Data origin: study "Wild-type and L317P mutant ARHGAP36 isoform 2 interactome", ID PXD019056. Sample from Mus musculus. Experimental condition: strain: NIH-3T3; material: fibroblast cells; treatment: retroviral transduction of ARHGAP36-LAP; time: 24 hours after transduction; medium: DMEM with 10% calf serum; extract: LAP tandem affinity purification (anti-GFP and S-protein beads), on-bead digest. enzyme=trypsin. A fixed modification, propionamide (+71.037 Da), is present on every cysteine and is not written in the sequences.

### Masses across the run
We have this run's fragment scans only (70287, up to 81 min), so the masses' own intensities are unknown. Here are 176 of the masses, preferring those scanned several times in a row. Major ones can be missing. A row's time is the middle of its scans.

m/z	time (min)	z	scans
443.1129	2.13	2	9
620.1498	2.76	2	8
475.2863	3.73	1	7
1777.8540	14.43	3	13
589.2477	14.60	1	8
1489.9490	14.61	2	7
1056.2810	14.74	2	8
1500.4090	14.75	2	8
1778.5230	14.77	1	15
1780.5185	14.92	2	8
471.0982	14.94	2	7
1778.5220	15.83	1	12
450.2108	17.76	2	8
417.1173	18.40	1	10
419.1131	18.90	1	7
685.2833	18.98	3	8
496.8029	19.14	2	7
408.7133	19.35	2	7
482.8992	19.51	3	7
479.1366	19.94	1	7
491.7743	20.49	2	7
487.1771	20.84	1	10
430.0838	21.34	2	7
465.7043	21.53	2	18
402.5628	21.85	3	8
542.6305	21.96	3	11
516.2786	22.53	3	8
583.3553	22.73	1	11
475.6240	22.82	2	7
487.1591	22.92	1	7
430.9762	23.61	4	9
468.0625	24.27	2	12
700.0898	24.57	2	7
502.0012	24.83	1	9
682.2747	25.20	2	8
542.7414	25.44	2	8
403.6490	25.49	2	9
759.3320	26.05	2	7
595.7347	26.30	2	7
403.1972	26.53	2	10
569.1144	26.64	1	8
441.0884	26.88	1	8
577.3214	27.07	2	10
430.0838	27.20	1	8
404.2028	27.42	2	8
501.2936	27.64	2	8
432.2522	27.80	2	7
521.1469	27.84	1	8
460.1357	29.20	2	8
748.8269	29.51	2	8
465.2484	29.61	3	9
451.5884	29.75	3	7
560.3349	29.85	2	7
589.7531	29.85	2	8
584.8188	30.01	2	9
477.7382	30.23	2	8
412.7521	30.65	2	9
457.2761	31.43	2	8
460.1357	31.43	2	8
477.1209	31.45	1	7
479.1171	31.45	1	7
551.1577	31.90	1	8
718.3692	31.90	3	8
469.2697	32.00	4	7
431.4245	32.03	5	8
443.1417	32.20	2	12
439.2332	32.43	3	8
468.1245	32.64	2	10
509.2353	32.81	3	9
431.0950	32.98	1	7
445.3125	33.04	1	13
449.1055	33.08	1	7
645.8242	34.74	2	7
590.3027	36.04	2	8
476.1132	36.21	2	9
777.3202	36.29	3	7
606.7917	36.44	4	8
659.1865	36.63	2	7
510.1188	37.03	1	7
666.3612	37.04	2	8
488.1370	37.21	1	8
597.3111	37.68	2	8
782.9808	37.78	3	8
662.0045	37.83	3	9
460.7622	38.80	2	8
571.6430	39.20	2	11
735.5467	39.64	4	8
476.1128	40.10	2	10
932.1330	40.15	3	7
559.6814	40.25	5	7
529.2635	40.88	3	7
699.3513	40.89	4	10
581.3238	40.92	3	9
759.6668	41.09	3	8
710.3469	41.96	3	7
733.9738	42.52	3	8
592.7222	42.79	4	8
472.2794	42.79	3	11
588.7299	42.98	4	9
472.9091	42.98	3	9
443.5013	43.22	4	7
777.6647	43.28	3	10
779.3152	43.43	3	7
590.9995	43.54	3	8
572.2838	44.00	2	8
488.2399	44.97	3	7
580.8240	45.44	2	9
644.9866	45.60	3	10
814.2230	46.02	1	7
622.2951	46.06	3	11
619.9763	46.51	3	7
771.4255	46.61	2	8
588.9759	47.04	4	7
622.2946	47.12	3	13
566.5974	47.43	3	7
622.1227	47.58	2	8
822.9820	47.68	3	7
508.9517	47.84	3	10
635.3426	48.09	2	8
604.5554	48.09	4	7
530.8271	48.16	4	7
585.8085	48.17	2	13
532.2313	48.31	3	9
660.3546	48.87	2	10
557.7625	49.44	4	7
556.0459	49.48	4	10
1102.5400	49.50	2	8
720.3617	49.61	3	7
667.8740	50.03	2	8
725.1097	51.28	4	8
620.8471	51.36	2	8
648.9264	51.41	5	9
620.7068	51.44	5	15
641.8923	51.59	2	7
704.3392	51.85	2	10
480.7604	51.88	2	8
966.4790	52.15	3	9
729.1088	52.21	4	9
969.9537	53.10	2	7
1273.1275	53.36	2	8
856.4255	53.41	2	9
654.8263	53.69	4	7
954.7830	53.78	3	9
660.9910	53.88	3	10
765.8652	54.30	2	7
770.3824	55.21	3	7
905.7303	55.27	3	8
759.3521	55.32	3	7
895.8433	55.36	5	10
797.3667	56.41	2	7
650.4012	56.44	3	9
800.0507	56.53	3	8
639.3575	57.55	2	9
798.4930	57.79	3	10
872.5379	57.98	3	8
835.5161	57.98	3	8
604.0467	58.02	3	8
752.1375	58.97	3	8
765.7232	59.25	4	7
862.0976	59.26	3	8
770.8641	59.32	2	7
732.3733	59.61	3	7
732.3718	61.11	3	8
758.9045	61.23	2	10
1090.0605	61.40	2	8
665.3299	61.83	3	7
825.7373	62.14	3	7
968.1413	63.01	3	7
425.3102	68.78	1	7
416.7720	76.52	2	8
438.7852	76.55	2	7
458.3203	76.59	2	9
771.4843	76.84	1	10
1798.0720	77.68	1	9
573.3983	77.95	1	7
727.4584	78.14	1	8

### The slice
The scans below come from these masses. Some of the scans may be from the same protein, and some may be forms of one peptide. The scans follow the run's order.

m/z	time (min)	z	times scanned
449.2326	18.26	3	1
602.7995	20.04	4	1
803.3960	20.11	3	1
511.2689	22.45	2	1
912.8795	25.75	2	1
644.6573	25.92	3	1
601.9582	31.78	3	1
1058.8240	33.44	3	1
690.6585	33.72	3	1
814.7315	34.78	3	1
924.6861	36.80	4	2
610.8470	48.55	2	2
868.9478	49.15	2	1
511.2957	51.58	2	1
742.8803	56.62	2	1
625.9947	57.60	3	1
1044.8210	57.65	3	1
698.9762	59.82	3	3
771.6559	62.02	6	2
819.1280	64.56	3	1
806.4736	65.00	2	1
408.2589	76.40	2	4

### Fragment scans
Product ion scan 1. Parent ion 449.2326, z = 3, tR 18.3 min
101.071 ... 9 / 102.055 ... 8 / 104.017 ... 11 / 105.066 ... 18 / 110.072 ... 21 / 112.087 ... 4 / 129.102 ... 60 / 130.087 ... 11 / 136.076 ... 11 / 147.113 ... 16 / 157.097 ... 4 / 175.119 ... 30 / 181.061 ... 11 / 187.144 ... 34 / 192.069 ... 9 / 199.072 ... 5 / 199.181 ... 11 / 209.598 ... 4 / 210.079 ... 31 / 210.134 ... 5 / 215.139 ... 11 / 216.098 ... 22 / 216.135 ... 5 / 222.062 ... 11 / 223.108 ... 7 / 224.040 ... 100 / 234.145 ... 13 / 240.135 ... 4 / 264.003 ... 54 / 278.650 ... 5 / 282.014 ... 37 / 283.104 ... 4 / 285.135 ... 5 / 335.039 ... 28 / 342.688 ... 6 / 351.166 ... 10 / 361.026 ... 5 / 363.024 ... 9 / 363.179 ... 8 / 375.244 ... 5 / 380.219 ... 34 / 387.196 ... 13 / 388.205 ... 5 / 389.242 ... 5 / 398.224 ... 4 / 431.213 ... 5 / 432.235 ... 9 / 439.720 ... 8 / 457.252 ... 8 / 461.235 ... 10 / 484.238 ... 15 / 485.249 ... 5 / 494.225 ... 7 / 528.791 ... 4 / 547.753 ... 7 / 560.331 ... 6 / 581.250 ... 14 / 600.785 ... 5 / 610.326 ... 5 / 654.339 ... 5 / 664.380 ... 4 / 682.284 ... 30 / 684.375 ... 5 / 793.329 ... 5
Annotated peaks: y1 +R = 175.119 | y3 +WA = 432.235 | y4 +K = 560.331 | y10-NH3 2+ = 600.785 | b2-NH3 = 240.135 | Imm-Q = 101.071 | Imm-E = 102.055 | Imm-R-NH3 = 112.087
Rank 1: KQEEEAAKWAR
Chance of being right: 90%
Alternative assignments: none close
Protein: GRB10-interacting GYF protein 2 (Gigyf2, Q6Y7W8)

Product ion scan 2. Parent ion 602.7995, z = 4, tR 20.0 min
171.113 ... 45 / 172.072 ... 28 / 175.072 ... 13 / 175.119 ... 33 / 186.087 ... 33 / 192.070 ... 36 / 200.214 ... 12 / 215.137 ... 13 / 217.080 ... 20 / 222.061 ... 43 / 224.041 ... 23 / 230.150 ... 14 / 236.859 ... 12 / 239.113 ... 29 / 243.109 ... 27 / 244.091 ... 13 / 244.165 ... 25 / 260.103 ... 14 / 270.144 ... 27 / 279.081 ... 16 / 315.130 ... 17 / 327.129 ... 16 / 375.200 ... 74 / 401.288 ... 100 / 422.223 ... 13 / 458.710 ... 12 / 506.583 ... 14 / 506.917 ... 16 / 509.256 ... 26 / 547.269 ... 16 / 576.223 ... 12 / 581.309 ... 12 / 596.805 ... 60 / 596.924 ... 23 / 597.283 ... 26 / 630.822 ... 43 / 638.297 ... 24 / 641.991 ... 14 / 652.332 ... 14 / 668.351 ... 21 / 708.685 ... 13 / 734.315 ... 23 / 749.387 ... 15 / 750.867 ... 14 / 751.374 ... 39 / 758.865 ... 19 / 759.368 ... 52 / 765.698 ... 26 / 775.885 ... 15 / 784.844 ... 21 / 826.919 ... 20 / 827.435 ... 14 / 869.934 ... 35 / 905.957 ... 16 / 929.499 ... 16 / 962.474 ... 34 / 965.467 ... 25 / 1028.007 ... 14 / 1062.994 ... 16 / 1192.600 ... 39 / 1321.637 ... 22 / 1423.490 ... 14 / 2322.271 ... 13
Annotated peaks: y4 = 422.223 | y5 +S = 509.256 | y6 +E = 638.297 | y7 +L = 751.374 | y11 = 1192.600 | y11 2+ = 596.805 | y12 +E = 1321.637 | y14 2+ +TK = 775.885 | y16 2+ +ST = 869.934 | y18 2+ +NA = 962.474 | y18 3+ = 641.991 | y20 3+ +AE = 708.685 | y22 3+ +GN = 765.698 | b2 +IG = 171.113 | int(GNA) = 243.109 | int(NAE) = 315.130
Rank 1: IGNAENASTTKEPSEKLESTSSK
Chance of being right: 99%
Alternative assignments: none close
Protein: E3 ubiquitin-protein ligase RBBP6 (Rbbp6, P97868)

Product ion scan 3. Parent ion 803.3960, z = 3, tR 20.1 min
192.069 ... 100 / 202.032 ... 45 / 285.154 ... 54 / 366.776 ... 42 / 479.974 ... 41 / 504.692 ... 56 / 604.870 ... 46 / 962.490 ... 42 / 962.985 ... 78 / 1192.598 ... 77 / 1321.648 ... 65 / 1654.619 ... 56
Same neutral mass as scan 2, in a different charge state and at about the same time. Recurring here: scan 2's y11, y12 and y18 2+.
Annotated peaks: y11 = 1192.598 | y12 +E = 1321.648 | y18 2+ = 962.490 | b3 +IGN = 285.154 | y18 2+ iso1 = 962.985
Rank 1: IGNAENASTTKEPSEKLESTSSK
Chance of being right: 60%
Alternative assignments: none close
Protein: E3 ubiquitin-protein ligase RBBP6 (Rbbp6, P97868), if the peptide is right

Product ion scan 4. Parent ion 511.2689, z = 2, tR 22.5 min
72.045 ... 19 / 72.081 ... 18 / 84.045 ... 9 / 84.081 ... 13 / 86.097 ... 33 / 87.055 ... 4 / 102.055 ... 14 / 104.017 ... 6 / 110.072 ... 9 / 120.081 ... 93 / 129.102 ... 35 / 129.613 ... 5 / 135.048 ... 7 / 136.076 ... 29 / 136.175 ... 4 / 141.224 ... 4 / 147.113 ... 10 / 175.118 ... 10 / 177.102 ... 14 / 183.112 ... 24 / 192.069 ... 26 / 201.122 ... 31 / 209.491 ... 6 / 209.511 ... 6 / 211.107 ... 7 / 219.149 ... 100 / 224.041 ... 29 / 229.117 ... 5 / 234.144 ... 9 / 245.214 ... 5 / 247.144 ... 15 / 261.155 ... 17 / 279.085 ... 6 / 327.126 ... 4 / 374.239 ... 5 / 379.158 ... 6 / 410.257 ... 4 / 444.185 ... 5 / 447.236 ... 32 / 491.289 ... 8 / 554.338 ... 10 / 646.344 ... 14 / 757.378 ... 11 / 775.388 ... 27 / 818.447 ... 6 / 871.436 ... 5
Annotated peaks: y1 +K = 147.113 | y2 +N = 261.155 | y3 +I = 374.239 | y6 +GTN = 646.344 | y7 +E = 775.388 | b2 +FV = 247.144 | y1-H2O = 129.102 | y7-H2O = 757.378 | a2 = 219.149 | int(VE-CO) = 201.122 | int(VE-H2O) = 211.107 | int(VE) = 229.117 | Imm-V = 72.081 | Imm-E-H2O = 84.045 | Imm-K-NH3 = 84.081 | Imm-L/I = 86.097 | Imm-N = 87.055 | Imm-E = 102.055 | Imm-F = 120.081
Rank 1: FVEGTNINK
Chance of being right: 99%
Alternative assignments: none close
Protein: Kinesin-like protein KIF18A (Kif18a, Q91WD7)

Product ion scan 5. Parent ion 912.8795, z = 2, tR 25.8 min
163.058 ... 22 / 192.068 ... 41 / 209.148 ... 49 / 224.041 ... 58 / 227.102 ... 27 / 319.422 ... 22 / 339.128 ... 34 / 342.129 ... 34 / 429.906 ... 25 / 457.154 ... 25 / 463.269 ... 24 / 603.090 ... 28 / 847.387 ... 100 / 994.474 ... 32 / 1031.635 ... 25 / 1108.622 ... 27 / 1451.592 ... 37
Annotated peaks: y9 = 847.387 | y10 +F = 994.474 | int(PED) = 342.129 | int(PEDD) = 457.154
Rank 1: EGSTPEDDFPSSSGNGNK
Chance of being right: 60%
Alternative assignments: none close
Protein: Pre-mRNA-splicing regulator WTAP (Wtap, Q9ER69), if the peptide is right

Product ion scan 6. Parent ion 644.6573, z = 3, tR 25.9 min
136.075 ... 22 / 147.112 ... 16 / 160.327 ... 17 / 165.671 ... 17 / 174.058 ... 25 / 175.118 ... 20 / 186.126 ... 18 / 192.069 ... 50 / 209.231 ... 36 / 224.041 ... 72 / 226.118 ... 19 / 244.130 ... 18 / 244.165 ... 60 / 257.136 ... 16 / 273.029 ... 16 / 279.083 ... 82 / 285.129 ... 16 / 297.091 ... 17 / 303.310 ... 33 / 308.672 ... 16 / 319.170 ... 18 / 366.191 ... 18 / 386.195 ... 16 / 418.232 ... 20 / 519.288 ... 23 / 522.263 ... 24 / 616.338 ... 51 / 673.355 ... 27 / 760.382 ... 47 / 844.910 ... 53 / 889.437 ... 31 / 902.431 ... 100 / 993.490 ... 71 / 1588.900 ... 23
Annotated peaks: y1 +R = 175.118 | y4 +SVG = 418.232 | y5 +T = 519.288 | y6 +P = 616.338 | y6 2+ = 308.672 | y7 +G = 673.355 | y8 +S = 760.382 | y9 +E = 889.437 | y16 2+ = 844.910 | y17 2+ +D = 902.431 | b2 +KD = 244.130 | b9 2+ = 522.263 | b2-H2O = 226.118
Rank 1: KDVGRPNFEESGPTSVGR
Chance of being right: 90%
Alternative assignments: none close
Protein: GRB10-interacting GYF protein 2 (Gigyf2, Q6Y7W8)

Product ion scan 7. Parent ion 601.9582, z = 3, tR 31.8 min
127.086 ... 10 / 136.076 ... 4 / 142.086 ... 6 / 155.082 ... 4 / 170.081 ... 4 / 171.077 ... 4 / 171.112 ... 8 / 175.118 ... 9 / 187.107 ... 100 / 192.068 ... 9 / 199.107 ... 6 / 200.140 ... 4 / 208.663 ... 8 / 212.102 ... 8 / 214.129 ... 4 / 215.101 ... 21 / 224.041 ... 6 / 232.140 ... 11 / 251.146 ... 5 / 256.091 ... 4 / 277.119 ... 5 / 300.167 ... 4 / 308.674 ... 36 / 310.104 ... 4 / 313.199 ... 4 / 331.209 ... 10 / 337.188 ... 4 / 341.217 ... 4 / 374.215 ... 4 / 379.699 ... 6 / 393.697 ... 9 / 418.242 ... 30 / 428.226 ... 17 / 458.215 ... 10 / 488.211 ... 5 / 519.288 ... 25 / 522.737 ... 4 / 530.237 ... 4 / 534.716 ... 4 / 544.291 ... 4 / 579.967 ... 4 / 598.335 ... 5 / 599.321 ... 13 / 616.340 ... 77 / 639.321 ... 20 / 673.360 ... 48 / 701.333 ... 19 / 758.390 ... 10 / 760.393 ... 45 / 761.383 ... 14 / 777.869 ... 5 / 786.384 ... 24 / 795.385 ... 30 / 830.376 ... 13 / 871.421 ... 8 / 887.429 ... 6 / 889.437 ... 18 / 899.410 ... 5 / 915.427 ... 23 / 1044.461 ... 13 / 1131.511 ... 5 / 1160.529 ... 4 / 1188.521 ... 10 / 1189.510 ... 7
Relative to scan 6, this peptide measures about 128.10 Da lighter. Recurring here: scan 6's y1, y4, y5, y6, y6 2+, y7, y8 and y9. Moved by the same mass, divided by the ion's charge: that scan's b9 2+ to 458.215 (b8 2+ here).
Annotated peaks: y1 +R = 175.118 | y2 +G = 232.140 | y3 +V = 331.209 | y4 +S = 418.242 | y5 +T = 519.288 | y6 +P = 616.340 | y6 2+ = 308.674 | y7 +G = 673.360 | y7 2+ = 337.188 | y8 +S = 760.393 | y9 +E = 889.437 | y15 2+ = 795.385 | b2 +DV = 215.101 | b4 +GR = 428.226 | b6 +PN = 639.321 | b7 +F = 786.384 | b7 2+ = 393.697 | b8 +E = 915.427 | b8 2+ = 458.215 | b9 +E = 1044.461 | b9 2+ = 522.737 | b10 +S = 1131.511 | b11 +G = 1188.521 | y2-H2O = 214.129 | y3-H2O = 313.199 | y5-H2O 2+ = 251.146 | y6-H2O = 598.335 | y6-NH3 = 599.321 | y9-H2O = 871.421 | b15-H2O 2+ = 777.869 | a2 = 187.107 | a7 = 758.390 | a8 = 887.429 | a11 = 1160.529 | int(GP-CO) = 127.086 | int(GP) = 155.082 | int(PT-CO) = 171.112 | int(PT) = 199.107 | int(PN) = 212.102 | int(FE) = 277.119 | int(PNFE) = 488.211
Rank 1: DVGRPNFEESGPTSVGR
Chance of being right: 99%
Alternative assignments: none close
Protein: GRB10-interacting GYF protein 2 (Gigyf2, Q6Y7W8)

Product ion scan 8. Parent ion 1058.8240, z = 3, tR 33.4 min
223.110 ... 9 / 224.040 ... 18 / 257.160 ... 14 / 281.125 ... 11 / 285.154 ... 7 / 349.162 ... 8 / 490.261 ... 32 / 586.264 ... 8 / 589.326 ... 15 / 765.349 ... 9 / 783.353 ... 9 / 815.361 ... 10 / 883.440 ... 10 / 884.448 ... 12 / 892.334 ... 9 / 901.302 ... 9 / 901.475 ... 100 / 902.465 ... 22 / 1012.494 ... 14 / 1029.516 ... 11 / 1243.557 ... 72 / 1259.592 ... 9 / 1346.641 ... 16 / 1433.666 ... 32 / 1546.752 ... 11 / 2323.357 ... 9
Annotated peaks: y4 = 490.261 | y5 +V = 589.326 | y8 +PSQ = 901.475 | y9 +Q = 1029.516 | y11 +TE = 1259.592 | y12 +S = 1346.641 | y13 +S = 1433.666 | y14 +I = 1546.752 | b4 = 285.154 | b13 = 1243.557 | y2-H2O = 257.160 | y8-H2O = 883.440 | y8-NH3 = 884.448 | y9-NH3 = 1012.494 | int(PNCIS) = 586.264
Rank 1: GAGVLDGRGDSEEPNCISSTEQPSQVNTQK
Chance of being right: 90%
Alternative assignments: none close
Protein: Shugoshin 2A (Sgo2a, Q7TSY8)

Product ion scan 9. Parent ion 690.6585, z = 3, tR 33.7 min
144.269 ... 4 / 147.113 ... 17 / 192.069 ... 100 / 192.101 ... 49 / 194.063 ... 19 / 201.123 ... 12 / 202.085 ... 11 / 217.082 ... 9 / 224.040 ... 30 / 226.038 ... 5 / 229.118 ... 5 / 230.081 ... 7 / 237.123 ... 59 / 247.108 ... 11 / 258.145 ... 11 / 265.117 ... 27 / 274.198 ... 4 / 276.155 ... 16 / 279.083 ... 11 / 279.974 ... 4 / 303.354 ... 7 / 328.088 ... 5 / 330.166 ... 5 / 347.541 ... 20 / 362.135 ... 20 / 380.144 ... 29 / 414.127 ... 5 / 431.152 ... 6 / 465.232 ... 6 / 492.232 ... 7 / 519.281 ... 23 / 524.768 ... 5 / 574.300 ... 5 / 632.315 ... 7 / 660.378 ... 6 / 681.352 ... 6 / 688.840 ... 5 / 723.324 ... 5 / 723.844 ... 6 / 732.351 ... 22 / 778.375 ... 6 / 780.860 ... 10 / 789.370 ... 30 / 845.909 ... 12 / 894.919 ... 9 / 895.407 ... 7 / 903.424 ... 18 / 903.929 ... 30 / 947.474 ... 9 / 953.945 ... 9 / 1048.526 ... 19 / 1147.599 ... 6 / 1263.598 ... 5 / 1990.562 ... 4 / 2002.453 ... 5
Annotated peaks: y1 +K = 147.113 | y2 +E = 276.155 | y4 +SE = 492.232 | y8 = 947.474 | y9 +T = 1048.526 | y9 2+ = 524.768 | y10 +V = 1147.599 | y10 2+ = 574.300 | y12 2+ +ND = 688.840 | y13 2+ +S = 732.351 | y14 2+ +N = 789.370 | y15 2+ +L = 845.909 | y16 2+ +D = 903.424 | y17 2+ +T = 953.945 | b2 +YT = 265.117 | b3 +D = 380.144 | y2-H2O = 258.145 | y8-H2O 2+ = 465.232 | y13-NH3 2+ = 723.844 | y16-NH3 2+ = 894.919 | b2-H2O = 247.108 | b3-H2O = 362.135 | b14-H2O 2+ = 780.860 | a2 = 237.123 | int(VT) = 201.123 | int(TD) = 217.082 | int(DL) = 229.118 | int(TDL) = 330.166 | int(NSND) = 431.152 | y16 2+ iso1 = 903.929
Rank 1: YTDLNSNDVTGLRESEEK
Chance of being right: 99%
Alternative assignments: none close
Protein: Pre-mRNA-splicing regulator WTAP (Wtap, Q9ER69)

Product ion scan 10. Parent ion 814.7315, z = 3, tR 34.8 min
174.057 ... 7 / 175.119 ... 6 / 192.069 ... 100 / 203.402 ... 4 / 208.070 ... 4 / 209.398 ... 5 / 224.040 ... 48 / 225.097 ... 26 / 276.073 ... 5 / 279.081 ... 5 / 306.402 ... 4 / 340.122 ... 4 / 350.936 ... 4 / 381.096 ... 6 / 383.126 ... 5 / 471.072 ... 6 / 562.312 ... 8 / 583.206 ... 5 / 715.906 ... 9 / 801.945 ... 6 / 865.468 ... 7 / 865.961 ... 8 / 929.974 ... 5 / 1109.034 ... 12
Annotated peaks: no ion series assigned
Rank 1: unidentified

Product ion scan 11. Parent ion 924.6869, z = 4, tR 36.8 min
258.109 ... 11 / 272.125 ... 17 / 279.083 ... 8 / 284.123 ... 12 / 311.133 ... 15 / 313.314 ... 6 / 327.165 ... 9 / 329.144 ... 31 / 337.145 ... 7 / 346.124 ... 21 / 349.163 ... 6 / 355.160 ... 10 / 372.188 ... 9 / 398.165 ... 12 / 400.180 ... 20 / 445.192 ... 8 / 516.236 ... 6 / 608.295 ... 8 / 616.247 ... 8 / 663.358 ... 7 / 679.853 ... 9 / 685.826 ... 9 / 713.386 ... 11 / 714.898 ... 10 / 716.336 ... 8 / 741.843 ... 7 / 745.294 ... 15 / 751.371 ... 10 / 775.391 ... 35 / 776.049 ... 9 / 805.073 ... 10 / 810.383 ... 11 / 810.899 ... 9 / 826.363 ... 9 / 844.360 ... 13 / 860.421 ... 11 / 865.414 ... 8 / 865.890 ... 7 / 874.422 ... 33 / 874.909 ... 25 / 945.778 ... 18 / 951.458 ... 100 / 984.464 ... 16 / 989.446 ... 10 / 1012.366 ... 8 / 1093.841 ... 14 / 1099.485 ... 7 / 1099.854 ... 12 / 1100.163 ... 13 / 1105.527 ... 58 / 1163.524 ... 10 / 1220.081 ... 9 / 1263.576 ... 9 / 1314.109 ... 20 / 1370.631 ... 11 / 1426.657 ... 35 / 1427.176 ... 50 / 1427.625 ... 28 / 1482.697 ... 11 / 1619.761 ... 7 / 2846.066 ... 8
Annotated peaks: y6 = 751.371 | y9 +PQE = 1105.527 | y11 2+ +HQ = 685.826 | y22 2+ = 1220.081 | y23 2+ +S = 1263.576 | y24 2+ +T = 1314.109 | y26 2+ +PQ = 1426.657 | y26 3+ = 951.458 | y27 3+ +V = 984.464 | y32 4+ = 874.909 | b4 = 329.144 | b5 +A = 400.180 | b7 +SE = 616.247 | b8 +E = 745.294 | b9 +V = 844.360 | b14 = 1370.631 | b24 2+ = 1163.524 | y10-H2O 2+ = 608.295 | b4-H2O = 311.133 | b9-H2O = 826.363 | int(PQT) = 327.165 | int(PQE-H2O) = 337.145 | int(SEE) = 346.124 | int(PQE) = 355.160 | int(SEEV) = 445.192
Rank 1: AGAEASEEVPQTSLSSARPGTPSDHQPQEATQFER
Chance of being right: 90%
Alternative assignments: none close
Protein: GRB10-interacting GYF protein 2 (Gigyf2, Q6Y7W8)

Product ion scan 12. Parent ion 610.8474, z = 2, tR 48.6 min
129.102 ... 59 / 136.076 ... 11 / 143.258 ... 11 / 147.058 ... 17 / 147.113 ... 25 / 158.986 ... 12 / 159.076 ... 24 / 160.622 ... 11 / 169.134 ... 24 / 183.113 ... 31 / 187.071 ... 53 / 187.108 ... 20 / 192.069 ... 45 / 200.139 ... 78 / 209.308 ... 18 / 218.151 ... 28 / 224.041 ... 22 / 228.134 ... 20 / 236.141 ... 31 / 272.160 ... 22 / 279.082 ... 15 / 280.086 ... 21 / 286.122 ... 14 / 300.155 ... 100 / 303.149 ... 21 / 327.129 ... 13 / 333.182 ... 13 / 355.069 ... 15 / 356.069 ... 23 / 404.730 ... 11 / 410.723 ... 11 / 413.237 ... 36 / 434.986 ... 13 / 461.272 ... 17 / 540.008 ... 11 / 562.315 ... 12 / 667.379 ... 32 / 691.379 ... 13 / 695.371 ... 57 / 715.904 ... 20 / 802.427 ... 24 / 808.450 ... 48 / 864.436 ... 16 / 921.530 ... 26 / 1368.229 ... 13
Annotated peaks: y1 +K = 147.113 | y2 +A = 218.151 | y3 +D = 333.182 | y4 +K = 461.272 | y6 +SF = 695.371 | y7 +L = 808.450 | y7 2+ = 404.730 | y8 +L = 921.530 | b2 +DA = 187.071 | b3 +L = 300.155 | b4 +L = 413.237 | y1-H2O = 129.102 | y2-H2O = 200.139 | a2 = 159.076 | a3 = 272.160
Rank 1: DALLLSFKDAK
Chance of being right: 99%
Alternative assignments: none close
Protein: Cleavage and polyadenylation specificity factor subunit 1 (Cpsf1, Q9EPU4)

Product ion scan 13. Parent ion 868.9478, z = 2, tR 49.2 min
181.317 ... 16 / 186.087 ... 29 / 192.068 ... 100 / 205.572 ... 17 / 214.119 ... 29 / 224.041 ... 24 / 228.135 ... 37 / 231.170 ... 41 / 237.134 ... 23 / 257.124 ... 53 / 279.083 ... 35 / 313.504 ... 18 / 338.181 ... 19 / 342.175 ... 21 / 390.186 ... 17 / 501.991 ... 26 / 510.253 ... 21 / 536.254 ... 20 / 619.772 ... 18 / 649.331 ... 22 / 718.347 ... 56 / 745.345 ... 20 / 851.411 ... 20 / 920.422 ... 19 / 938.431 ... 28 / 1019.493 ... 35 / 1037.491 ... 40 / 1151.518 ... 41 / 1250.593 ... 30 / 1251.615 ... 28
Annotated peaks: y2 +VL = 231.170 | b2 +HV = 237.134 | b5 +QNG = 536.254 | b6 +L = 649.331 | b8 +DS = 851.411 | b9 +S = 938.431 | b10 +V = 1037.491 | b12 +NV = 1250.593 | b14 2+ +QG = 718.347 | b9-H2O = 920.422 | b10-H2O = 1019.493 | b10-H2O 2+ = 510.253 | b15-NH3 2+ = 745.345 | int(QG) = 186.087 | int(VN) = 214.119 | int(VQ) = 228.135 | int(QGA) = 257.124 | int(VQN) = 342.175
Rank 1: HVQNGLDSSVNVQGAVL
Chance of being right: 99%
Alternative assignments: none close
Protein: Pre-mRNA-splicing regulator WTAP (Wtap, Q9ER69)

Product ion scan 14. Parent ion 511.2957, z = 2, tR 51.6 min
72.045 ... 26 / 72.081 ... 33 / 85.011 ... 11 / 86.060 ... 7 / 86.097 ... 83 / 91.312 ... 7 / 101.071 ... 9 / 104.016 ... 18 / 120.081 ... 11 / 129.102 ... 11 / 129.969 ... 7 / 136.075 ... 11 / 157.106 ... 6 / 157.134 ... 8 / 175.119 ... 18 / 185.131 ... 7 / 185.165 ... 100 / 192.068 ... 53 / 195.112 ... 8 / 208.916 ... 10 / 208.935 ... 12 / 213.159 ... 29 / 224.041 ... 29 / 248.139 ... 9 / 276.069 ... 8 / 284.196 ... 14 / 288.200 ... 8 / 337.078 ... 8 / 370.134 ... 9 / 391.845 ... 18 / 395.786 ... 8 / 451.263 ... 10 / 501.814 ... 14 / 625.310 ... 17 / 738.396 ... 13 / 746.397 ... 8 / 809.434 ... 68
Annotated peaks: y1 +R = 175.119 | y3 +LY = 451.263 | y4 +C = 625.310 | y5 +L = 738.396 | y6 +A = 809.434 | b2 +VI = 213.159 | b3 +A = 284.196 | y1-H2O = 157.106 | a2 = 185.165 | Imm-V = 72.081 | Imm-L/I = 86.097 | Imm-Y = 136.075
Rank 1: VIALCLYR
Chance of being right: 99%
Alternative assignments: none close
Protein: Cleavage and polyadenylation specificity factor subunit 1 (Cpsf1, Q9EPU4)

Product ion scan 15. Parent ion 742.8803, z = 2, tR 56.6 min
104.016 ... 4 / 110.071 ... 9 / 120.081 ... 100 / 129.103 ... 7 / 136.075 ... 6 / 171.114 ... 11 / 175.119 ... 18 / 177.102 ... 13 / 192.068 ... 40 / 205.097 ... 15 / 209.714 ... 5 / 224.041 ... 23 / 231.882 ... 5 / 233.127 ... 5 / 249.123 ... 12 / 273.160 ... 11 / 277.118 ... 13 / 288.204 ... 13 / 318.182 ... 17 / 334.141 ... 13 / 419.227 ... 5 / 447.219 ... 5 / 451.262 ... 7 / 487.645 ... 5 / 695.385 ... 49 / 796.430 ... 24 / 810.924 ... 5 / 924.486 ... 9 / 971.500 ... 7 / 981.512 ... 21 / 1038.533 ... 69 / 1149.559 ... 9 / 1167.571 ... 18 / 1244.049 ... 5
Annotated peaks: y1 +R = 175.119 | y2 +I = 288.204 | y3 +Y = 451.262 | y5 +PF = 695.385 | y6 +T = 796.430 | y7 +Q = 924.486 | y8 +G = 981.512 | y9 +G = 1038.533 | y10 +E = 1167.571 | b2 +LG = 171.114 | b3 +F = 318.182 | b4 +E = 447.219 | y10-H2O = 1149.559 | a4 = 419.227 | int(GF-CO) = 177.102 | int(GF) = 205.097 | int(FE-CO) = 249.123 | int(FE) = 277.118 | int(GFE) = 334.141 | Imm-F = 120.081 | Imm-Y = 136.075
Rank 1: LGFEGGQTPFYIR
Chance of being right: 99%
Alternative assignments: none close
Protein: Large ribosomal subunit protein uL15m (Mrpl15, Q9CPR5)

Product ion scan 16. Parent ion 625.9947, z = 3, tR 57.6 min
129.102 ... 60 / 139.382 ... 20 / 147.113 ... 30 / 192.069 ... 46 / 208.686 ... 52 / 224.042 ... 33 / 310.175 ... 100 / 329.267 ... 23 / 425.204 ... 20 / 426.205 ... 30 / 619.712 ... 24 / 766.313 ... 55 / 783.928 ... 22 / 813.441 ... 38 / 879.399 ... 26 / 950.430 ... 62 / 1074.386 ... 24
Annotated peaks: y1 +K = 147.113 | y2 +Y = 310.175 | y3 +D = 425.204 | y6 +FLK = 813.441 | b6 = 766.313 | b7 +L = 879.399 | b8 +A = 950.430 | y1-H2O = 129.102
Rank 1: YGREEMLALFLKDYK
Chance of being right: 99%
Alternative assignments: none close
Protein: GRB10-interacting GYF protein 2 (Gigyf2, Q6Y7W8)

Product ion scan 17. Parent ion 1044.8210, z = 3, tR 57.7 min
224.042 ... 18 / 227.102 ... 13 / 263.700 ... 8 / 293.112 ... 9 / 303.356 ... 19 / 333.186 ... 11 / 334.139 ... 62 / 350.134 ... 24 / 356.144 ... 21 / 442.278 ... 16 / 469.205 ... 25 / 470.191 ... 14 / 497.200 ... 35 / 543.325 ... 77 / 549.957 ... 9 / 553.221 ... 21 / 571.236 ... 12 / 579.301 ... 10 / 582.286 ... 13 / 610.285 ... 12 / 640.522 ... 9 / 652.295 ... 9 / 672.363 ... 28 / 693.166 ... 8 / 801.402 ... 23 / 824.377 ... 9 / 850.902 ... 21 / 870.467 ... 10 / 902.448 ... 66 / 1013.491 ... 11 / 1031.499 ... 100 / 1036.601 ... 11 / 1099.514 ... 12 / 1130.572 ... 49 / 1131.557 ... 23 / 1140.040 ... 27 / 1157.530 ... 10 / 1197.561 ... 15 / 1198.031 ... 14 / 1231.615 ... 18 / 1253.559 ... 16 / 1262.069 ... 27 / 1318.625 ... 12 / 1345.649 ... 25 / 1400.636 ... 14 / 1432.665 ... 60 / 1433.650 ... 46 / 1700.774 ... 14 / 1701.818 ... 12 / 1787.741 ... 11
Annotated peaks: y3 +SAR = 333.186 | y5 +PL = 543.325 | y6 +E = 672.363 | y7 +E = 801.402 | y8 +T = 902.448 | y9 +E = 1031.499 | y10 +V = 1130.572 | y11 +T = 1231.615 | y12 +N = 1345.649 | y15 +PEE = 1700.774 | y15 2+ = 850.902 | y19 2+ = 1140.040 | y20 2+ +D = 1197.561 | y21 2+ +E = 1262.069 | y22 2+ +I = 1318.625 | b3 +FGE = 334.139 | b4 +Y = 497.200 | b5 +I = 610.285 | b9 = 1157.530 | b11 +FQ = 1432.665 | b23 2+ = 1400.636 | y9-H2O = 1013.491 | y19-NH3 2+ = 1131.557 | y21-NH3 2+ = 1253.559 | a4 = 469.205 | int(PE) = 227.102 | int(EY) = 293.112 | int(GEY) = 350.134 | int(PEE) = 356.144 | int(PEENT) = 571.236 | int(FRFQ) = 579.301
Rank 1: FGEYIEDFRFQPEENTVETEEPLSAR
Chance of being right: 99%
Alternative assignments: none close
Protein: GRAM domain-containing protein 4 (Gramd4, Q8CB44)

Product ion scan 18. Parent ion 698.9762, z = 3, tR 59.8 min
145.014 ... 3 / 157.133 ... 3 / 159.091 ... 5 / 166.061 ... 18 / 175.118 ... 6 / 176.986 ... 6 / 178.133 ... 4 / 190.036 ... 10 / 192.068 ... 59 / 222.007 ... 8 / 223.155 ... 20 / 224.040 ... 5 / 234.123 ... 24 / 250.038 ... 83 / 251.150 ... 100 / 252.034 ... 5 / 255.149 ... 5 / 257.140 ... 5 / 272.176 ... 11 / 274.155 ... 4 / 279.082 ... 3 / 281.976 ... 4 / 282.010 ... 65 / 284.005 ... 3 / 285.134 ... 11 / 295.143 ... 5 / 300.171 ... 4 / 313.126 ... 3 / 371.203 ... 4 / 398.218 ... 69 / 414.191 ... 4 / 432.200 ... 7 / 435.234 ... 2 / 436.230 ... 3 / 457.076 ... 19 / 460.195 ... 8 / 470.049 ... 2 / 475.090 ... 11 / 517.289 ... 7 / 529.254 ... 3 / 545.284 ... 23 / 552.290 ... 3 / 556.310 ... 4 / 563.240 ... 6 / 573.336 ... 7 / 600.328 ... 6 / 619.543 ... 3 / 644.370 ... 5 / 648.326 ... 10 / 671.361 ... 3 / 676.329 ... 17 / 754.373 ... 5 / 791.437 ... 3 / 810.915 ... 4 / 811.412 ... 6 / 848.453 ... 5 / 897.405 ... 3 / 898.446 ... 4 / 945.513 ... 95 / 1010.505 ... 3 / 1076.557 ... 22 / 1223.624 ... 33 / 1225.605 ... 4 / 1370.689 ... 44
Annotated peaks: no ion series assigned
Rank 1: unidentified

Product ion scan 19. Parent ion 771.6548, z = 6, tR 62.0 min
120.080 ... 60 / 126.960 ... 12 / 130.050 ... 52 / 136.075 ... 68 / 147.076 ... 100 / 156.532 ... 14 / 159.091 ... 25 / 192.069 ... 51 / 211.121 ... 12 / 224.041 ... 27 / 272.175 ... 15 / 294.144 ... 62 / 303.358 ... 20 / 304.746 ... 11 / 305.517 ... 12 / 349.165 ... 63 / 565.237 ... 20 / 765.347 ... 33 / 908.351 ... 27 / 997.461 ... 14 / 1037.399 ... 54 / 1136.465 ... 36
Annotated peaks: no ion series assigned
Rank 1: unknown

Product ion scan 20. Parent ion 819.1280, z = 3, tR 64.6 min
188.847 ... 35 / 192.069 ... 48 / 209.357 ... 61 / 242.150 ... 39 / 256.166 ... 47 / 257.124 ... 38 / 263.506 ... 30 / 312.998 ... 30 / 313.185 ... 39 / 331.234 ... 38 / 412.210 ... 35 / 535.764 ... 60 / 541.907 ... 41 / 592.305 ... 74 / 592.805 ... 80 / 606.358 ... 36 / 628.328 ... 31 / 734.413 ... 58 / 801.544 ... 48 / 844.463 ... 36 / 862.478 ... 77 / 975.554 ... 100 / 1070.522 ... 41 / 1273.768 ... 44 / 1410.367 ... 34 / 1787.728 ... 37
Annotated peaks: y3 +ALK = 331.234 | y5 +FQ = 606.358 | y6 +Q = 734.413 | y7 +Q = 862.478 | y8 +L = 975.554 | b3 +AAL = 256.166 | b10 = 1070.522 | int(QLA) = 313.185
Rank 1: AALSSQQQQQLALLLQQFQALK
Chance of being right: 90%
Alternative assignments: none close
Protein: GRB10-interacting GYF protein 2 (Gigyf2, Q6Y7W8)

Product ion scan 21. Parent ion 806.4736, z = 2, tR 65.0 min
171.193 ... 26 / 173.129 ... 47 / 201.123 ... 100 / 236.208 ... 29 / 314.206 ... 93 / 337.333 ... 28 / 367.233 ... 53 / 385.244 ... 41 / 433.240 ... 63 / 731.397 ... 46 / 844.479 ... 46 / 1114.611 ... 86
Annotated peaks: y4 = 433.240 | y7 +NAL = 731.397 | y8 +I = 844.479 | y11 +GNV = 1114.611 | b2 +SL = 201.123 | b3 +L = 314.206 | b4 +A = 385.244 | b4-H2O = 367.233 | a2 = 173.129
Rank 1: SLLALGNVINALANTK
Chance of being right: 90%
Alternative assignments: none close
Protein: Kinesin-like protein KIF18A (Kif18a, Q91WD7)

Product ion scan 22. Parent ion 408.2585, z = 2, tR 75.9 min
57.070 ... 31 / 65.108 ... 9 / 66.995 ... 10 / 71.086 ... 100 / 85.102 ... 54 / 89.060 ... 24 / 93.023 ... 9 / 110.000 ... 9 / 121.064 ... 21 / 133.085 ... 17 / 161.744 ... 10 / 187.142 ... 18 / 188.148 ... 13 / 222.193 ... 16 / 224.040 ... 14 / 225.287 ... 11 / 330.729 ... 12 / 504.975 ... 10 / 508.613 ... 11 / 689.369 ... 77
Annotated peaks: no ion series assigned
Rank 1: unassigned

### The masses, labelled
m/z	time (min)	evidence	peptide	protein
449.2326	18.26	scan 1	KQEEEAAKWAR	Gigyf2
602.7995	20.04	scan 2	IGNAENASTTKEPSEKLESTSSK	Rbbp6
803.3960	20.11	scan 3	IGNAENASTTKEPSEKLESTSSK (uncertain)	Rbbp6, if the peptide is right
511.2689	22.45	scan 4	FVEGTNINK	Kif18a
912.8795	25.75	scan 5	EGSTPEDDFPSSSGNGNK (uncertain)	Wtap, if the peptide is right
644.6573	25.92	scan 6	KDVGRPNFEESGPTSVGR	Gigyf2
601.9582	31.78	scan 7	DVGRPNFEESGPTSVGR	Gigyf2
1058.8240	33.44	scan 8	GAGVLDGRGDSEEPNCISSTEQPSQVNTQK	Sgo2a
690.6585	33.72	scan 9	YTDLNSNDVTGLRESEEK	Wtap
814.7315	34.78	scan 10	not assigned	-
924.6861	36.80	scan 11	AGAEASEEVPQTSLSSARPGTPSDHQPQEATQFER	Gigyf2
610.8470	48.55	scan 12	DALLLSFKDAK	Cpsf1
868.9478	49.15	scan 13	HVQNGLDSSVNVQGAVL	Wtap
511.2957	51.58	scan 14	VIALCLYR	Cpsf1
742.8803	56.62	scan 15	LGFEGGQTPFYIR	Mrpl15
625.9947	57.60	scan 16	YGREEMLALFLKDYK	Gigyf2
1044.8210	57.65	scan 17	FGEYIEDFRFQPEENTVETEEPLSAR	Gramd4
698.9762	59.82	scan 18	not assigned	-
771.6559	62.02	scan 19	not assigned	-
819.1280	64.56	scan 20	AALSSQQQQQLALLLQQFQALK	Gigyf2
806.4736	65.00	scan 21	SLLALGNVINALANTK	Kif18a
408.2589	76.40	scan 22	not assigned	-

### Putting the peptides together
- Scans 1, 6, 7, 11, 16 and 20: 6 peptides of GRB10-interacting GYF protein 2 (Gigyf2, Q6Y7W8). These scans cover residues 43-57, 176-193, 363-397, 647-668 and 843-853 of its 1291 residues.
- Scans 4 and 21: 2 peptides of Kinesin-like protein KIF18A (Kif18a, Q91WD7). These scans cover residues 275-299 of its 886 residues.
- Scans 9 and 13: 2 peptides of Pre-mRNA-splicing regulator WTAP (Wtap, Q9ER69). These scans cover residues 44-61 and 380-396 of its 396 residues. Scan 5 may belong here too.
- Scans 12 and 14: 2 peptides of Cleavage and polyadenylation specificity factor subunit 1 (Cpsf1, Q9EPU4). These scans cover residues 92-102 and 693-700 of its 1441 residues.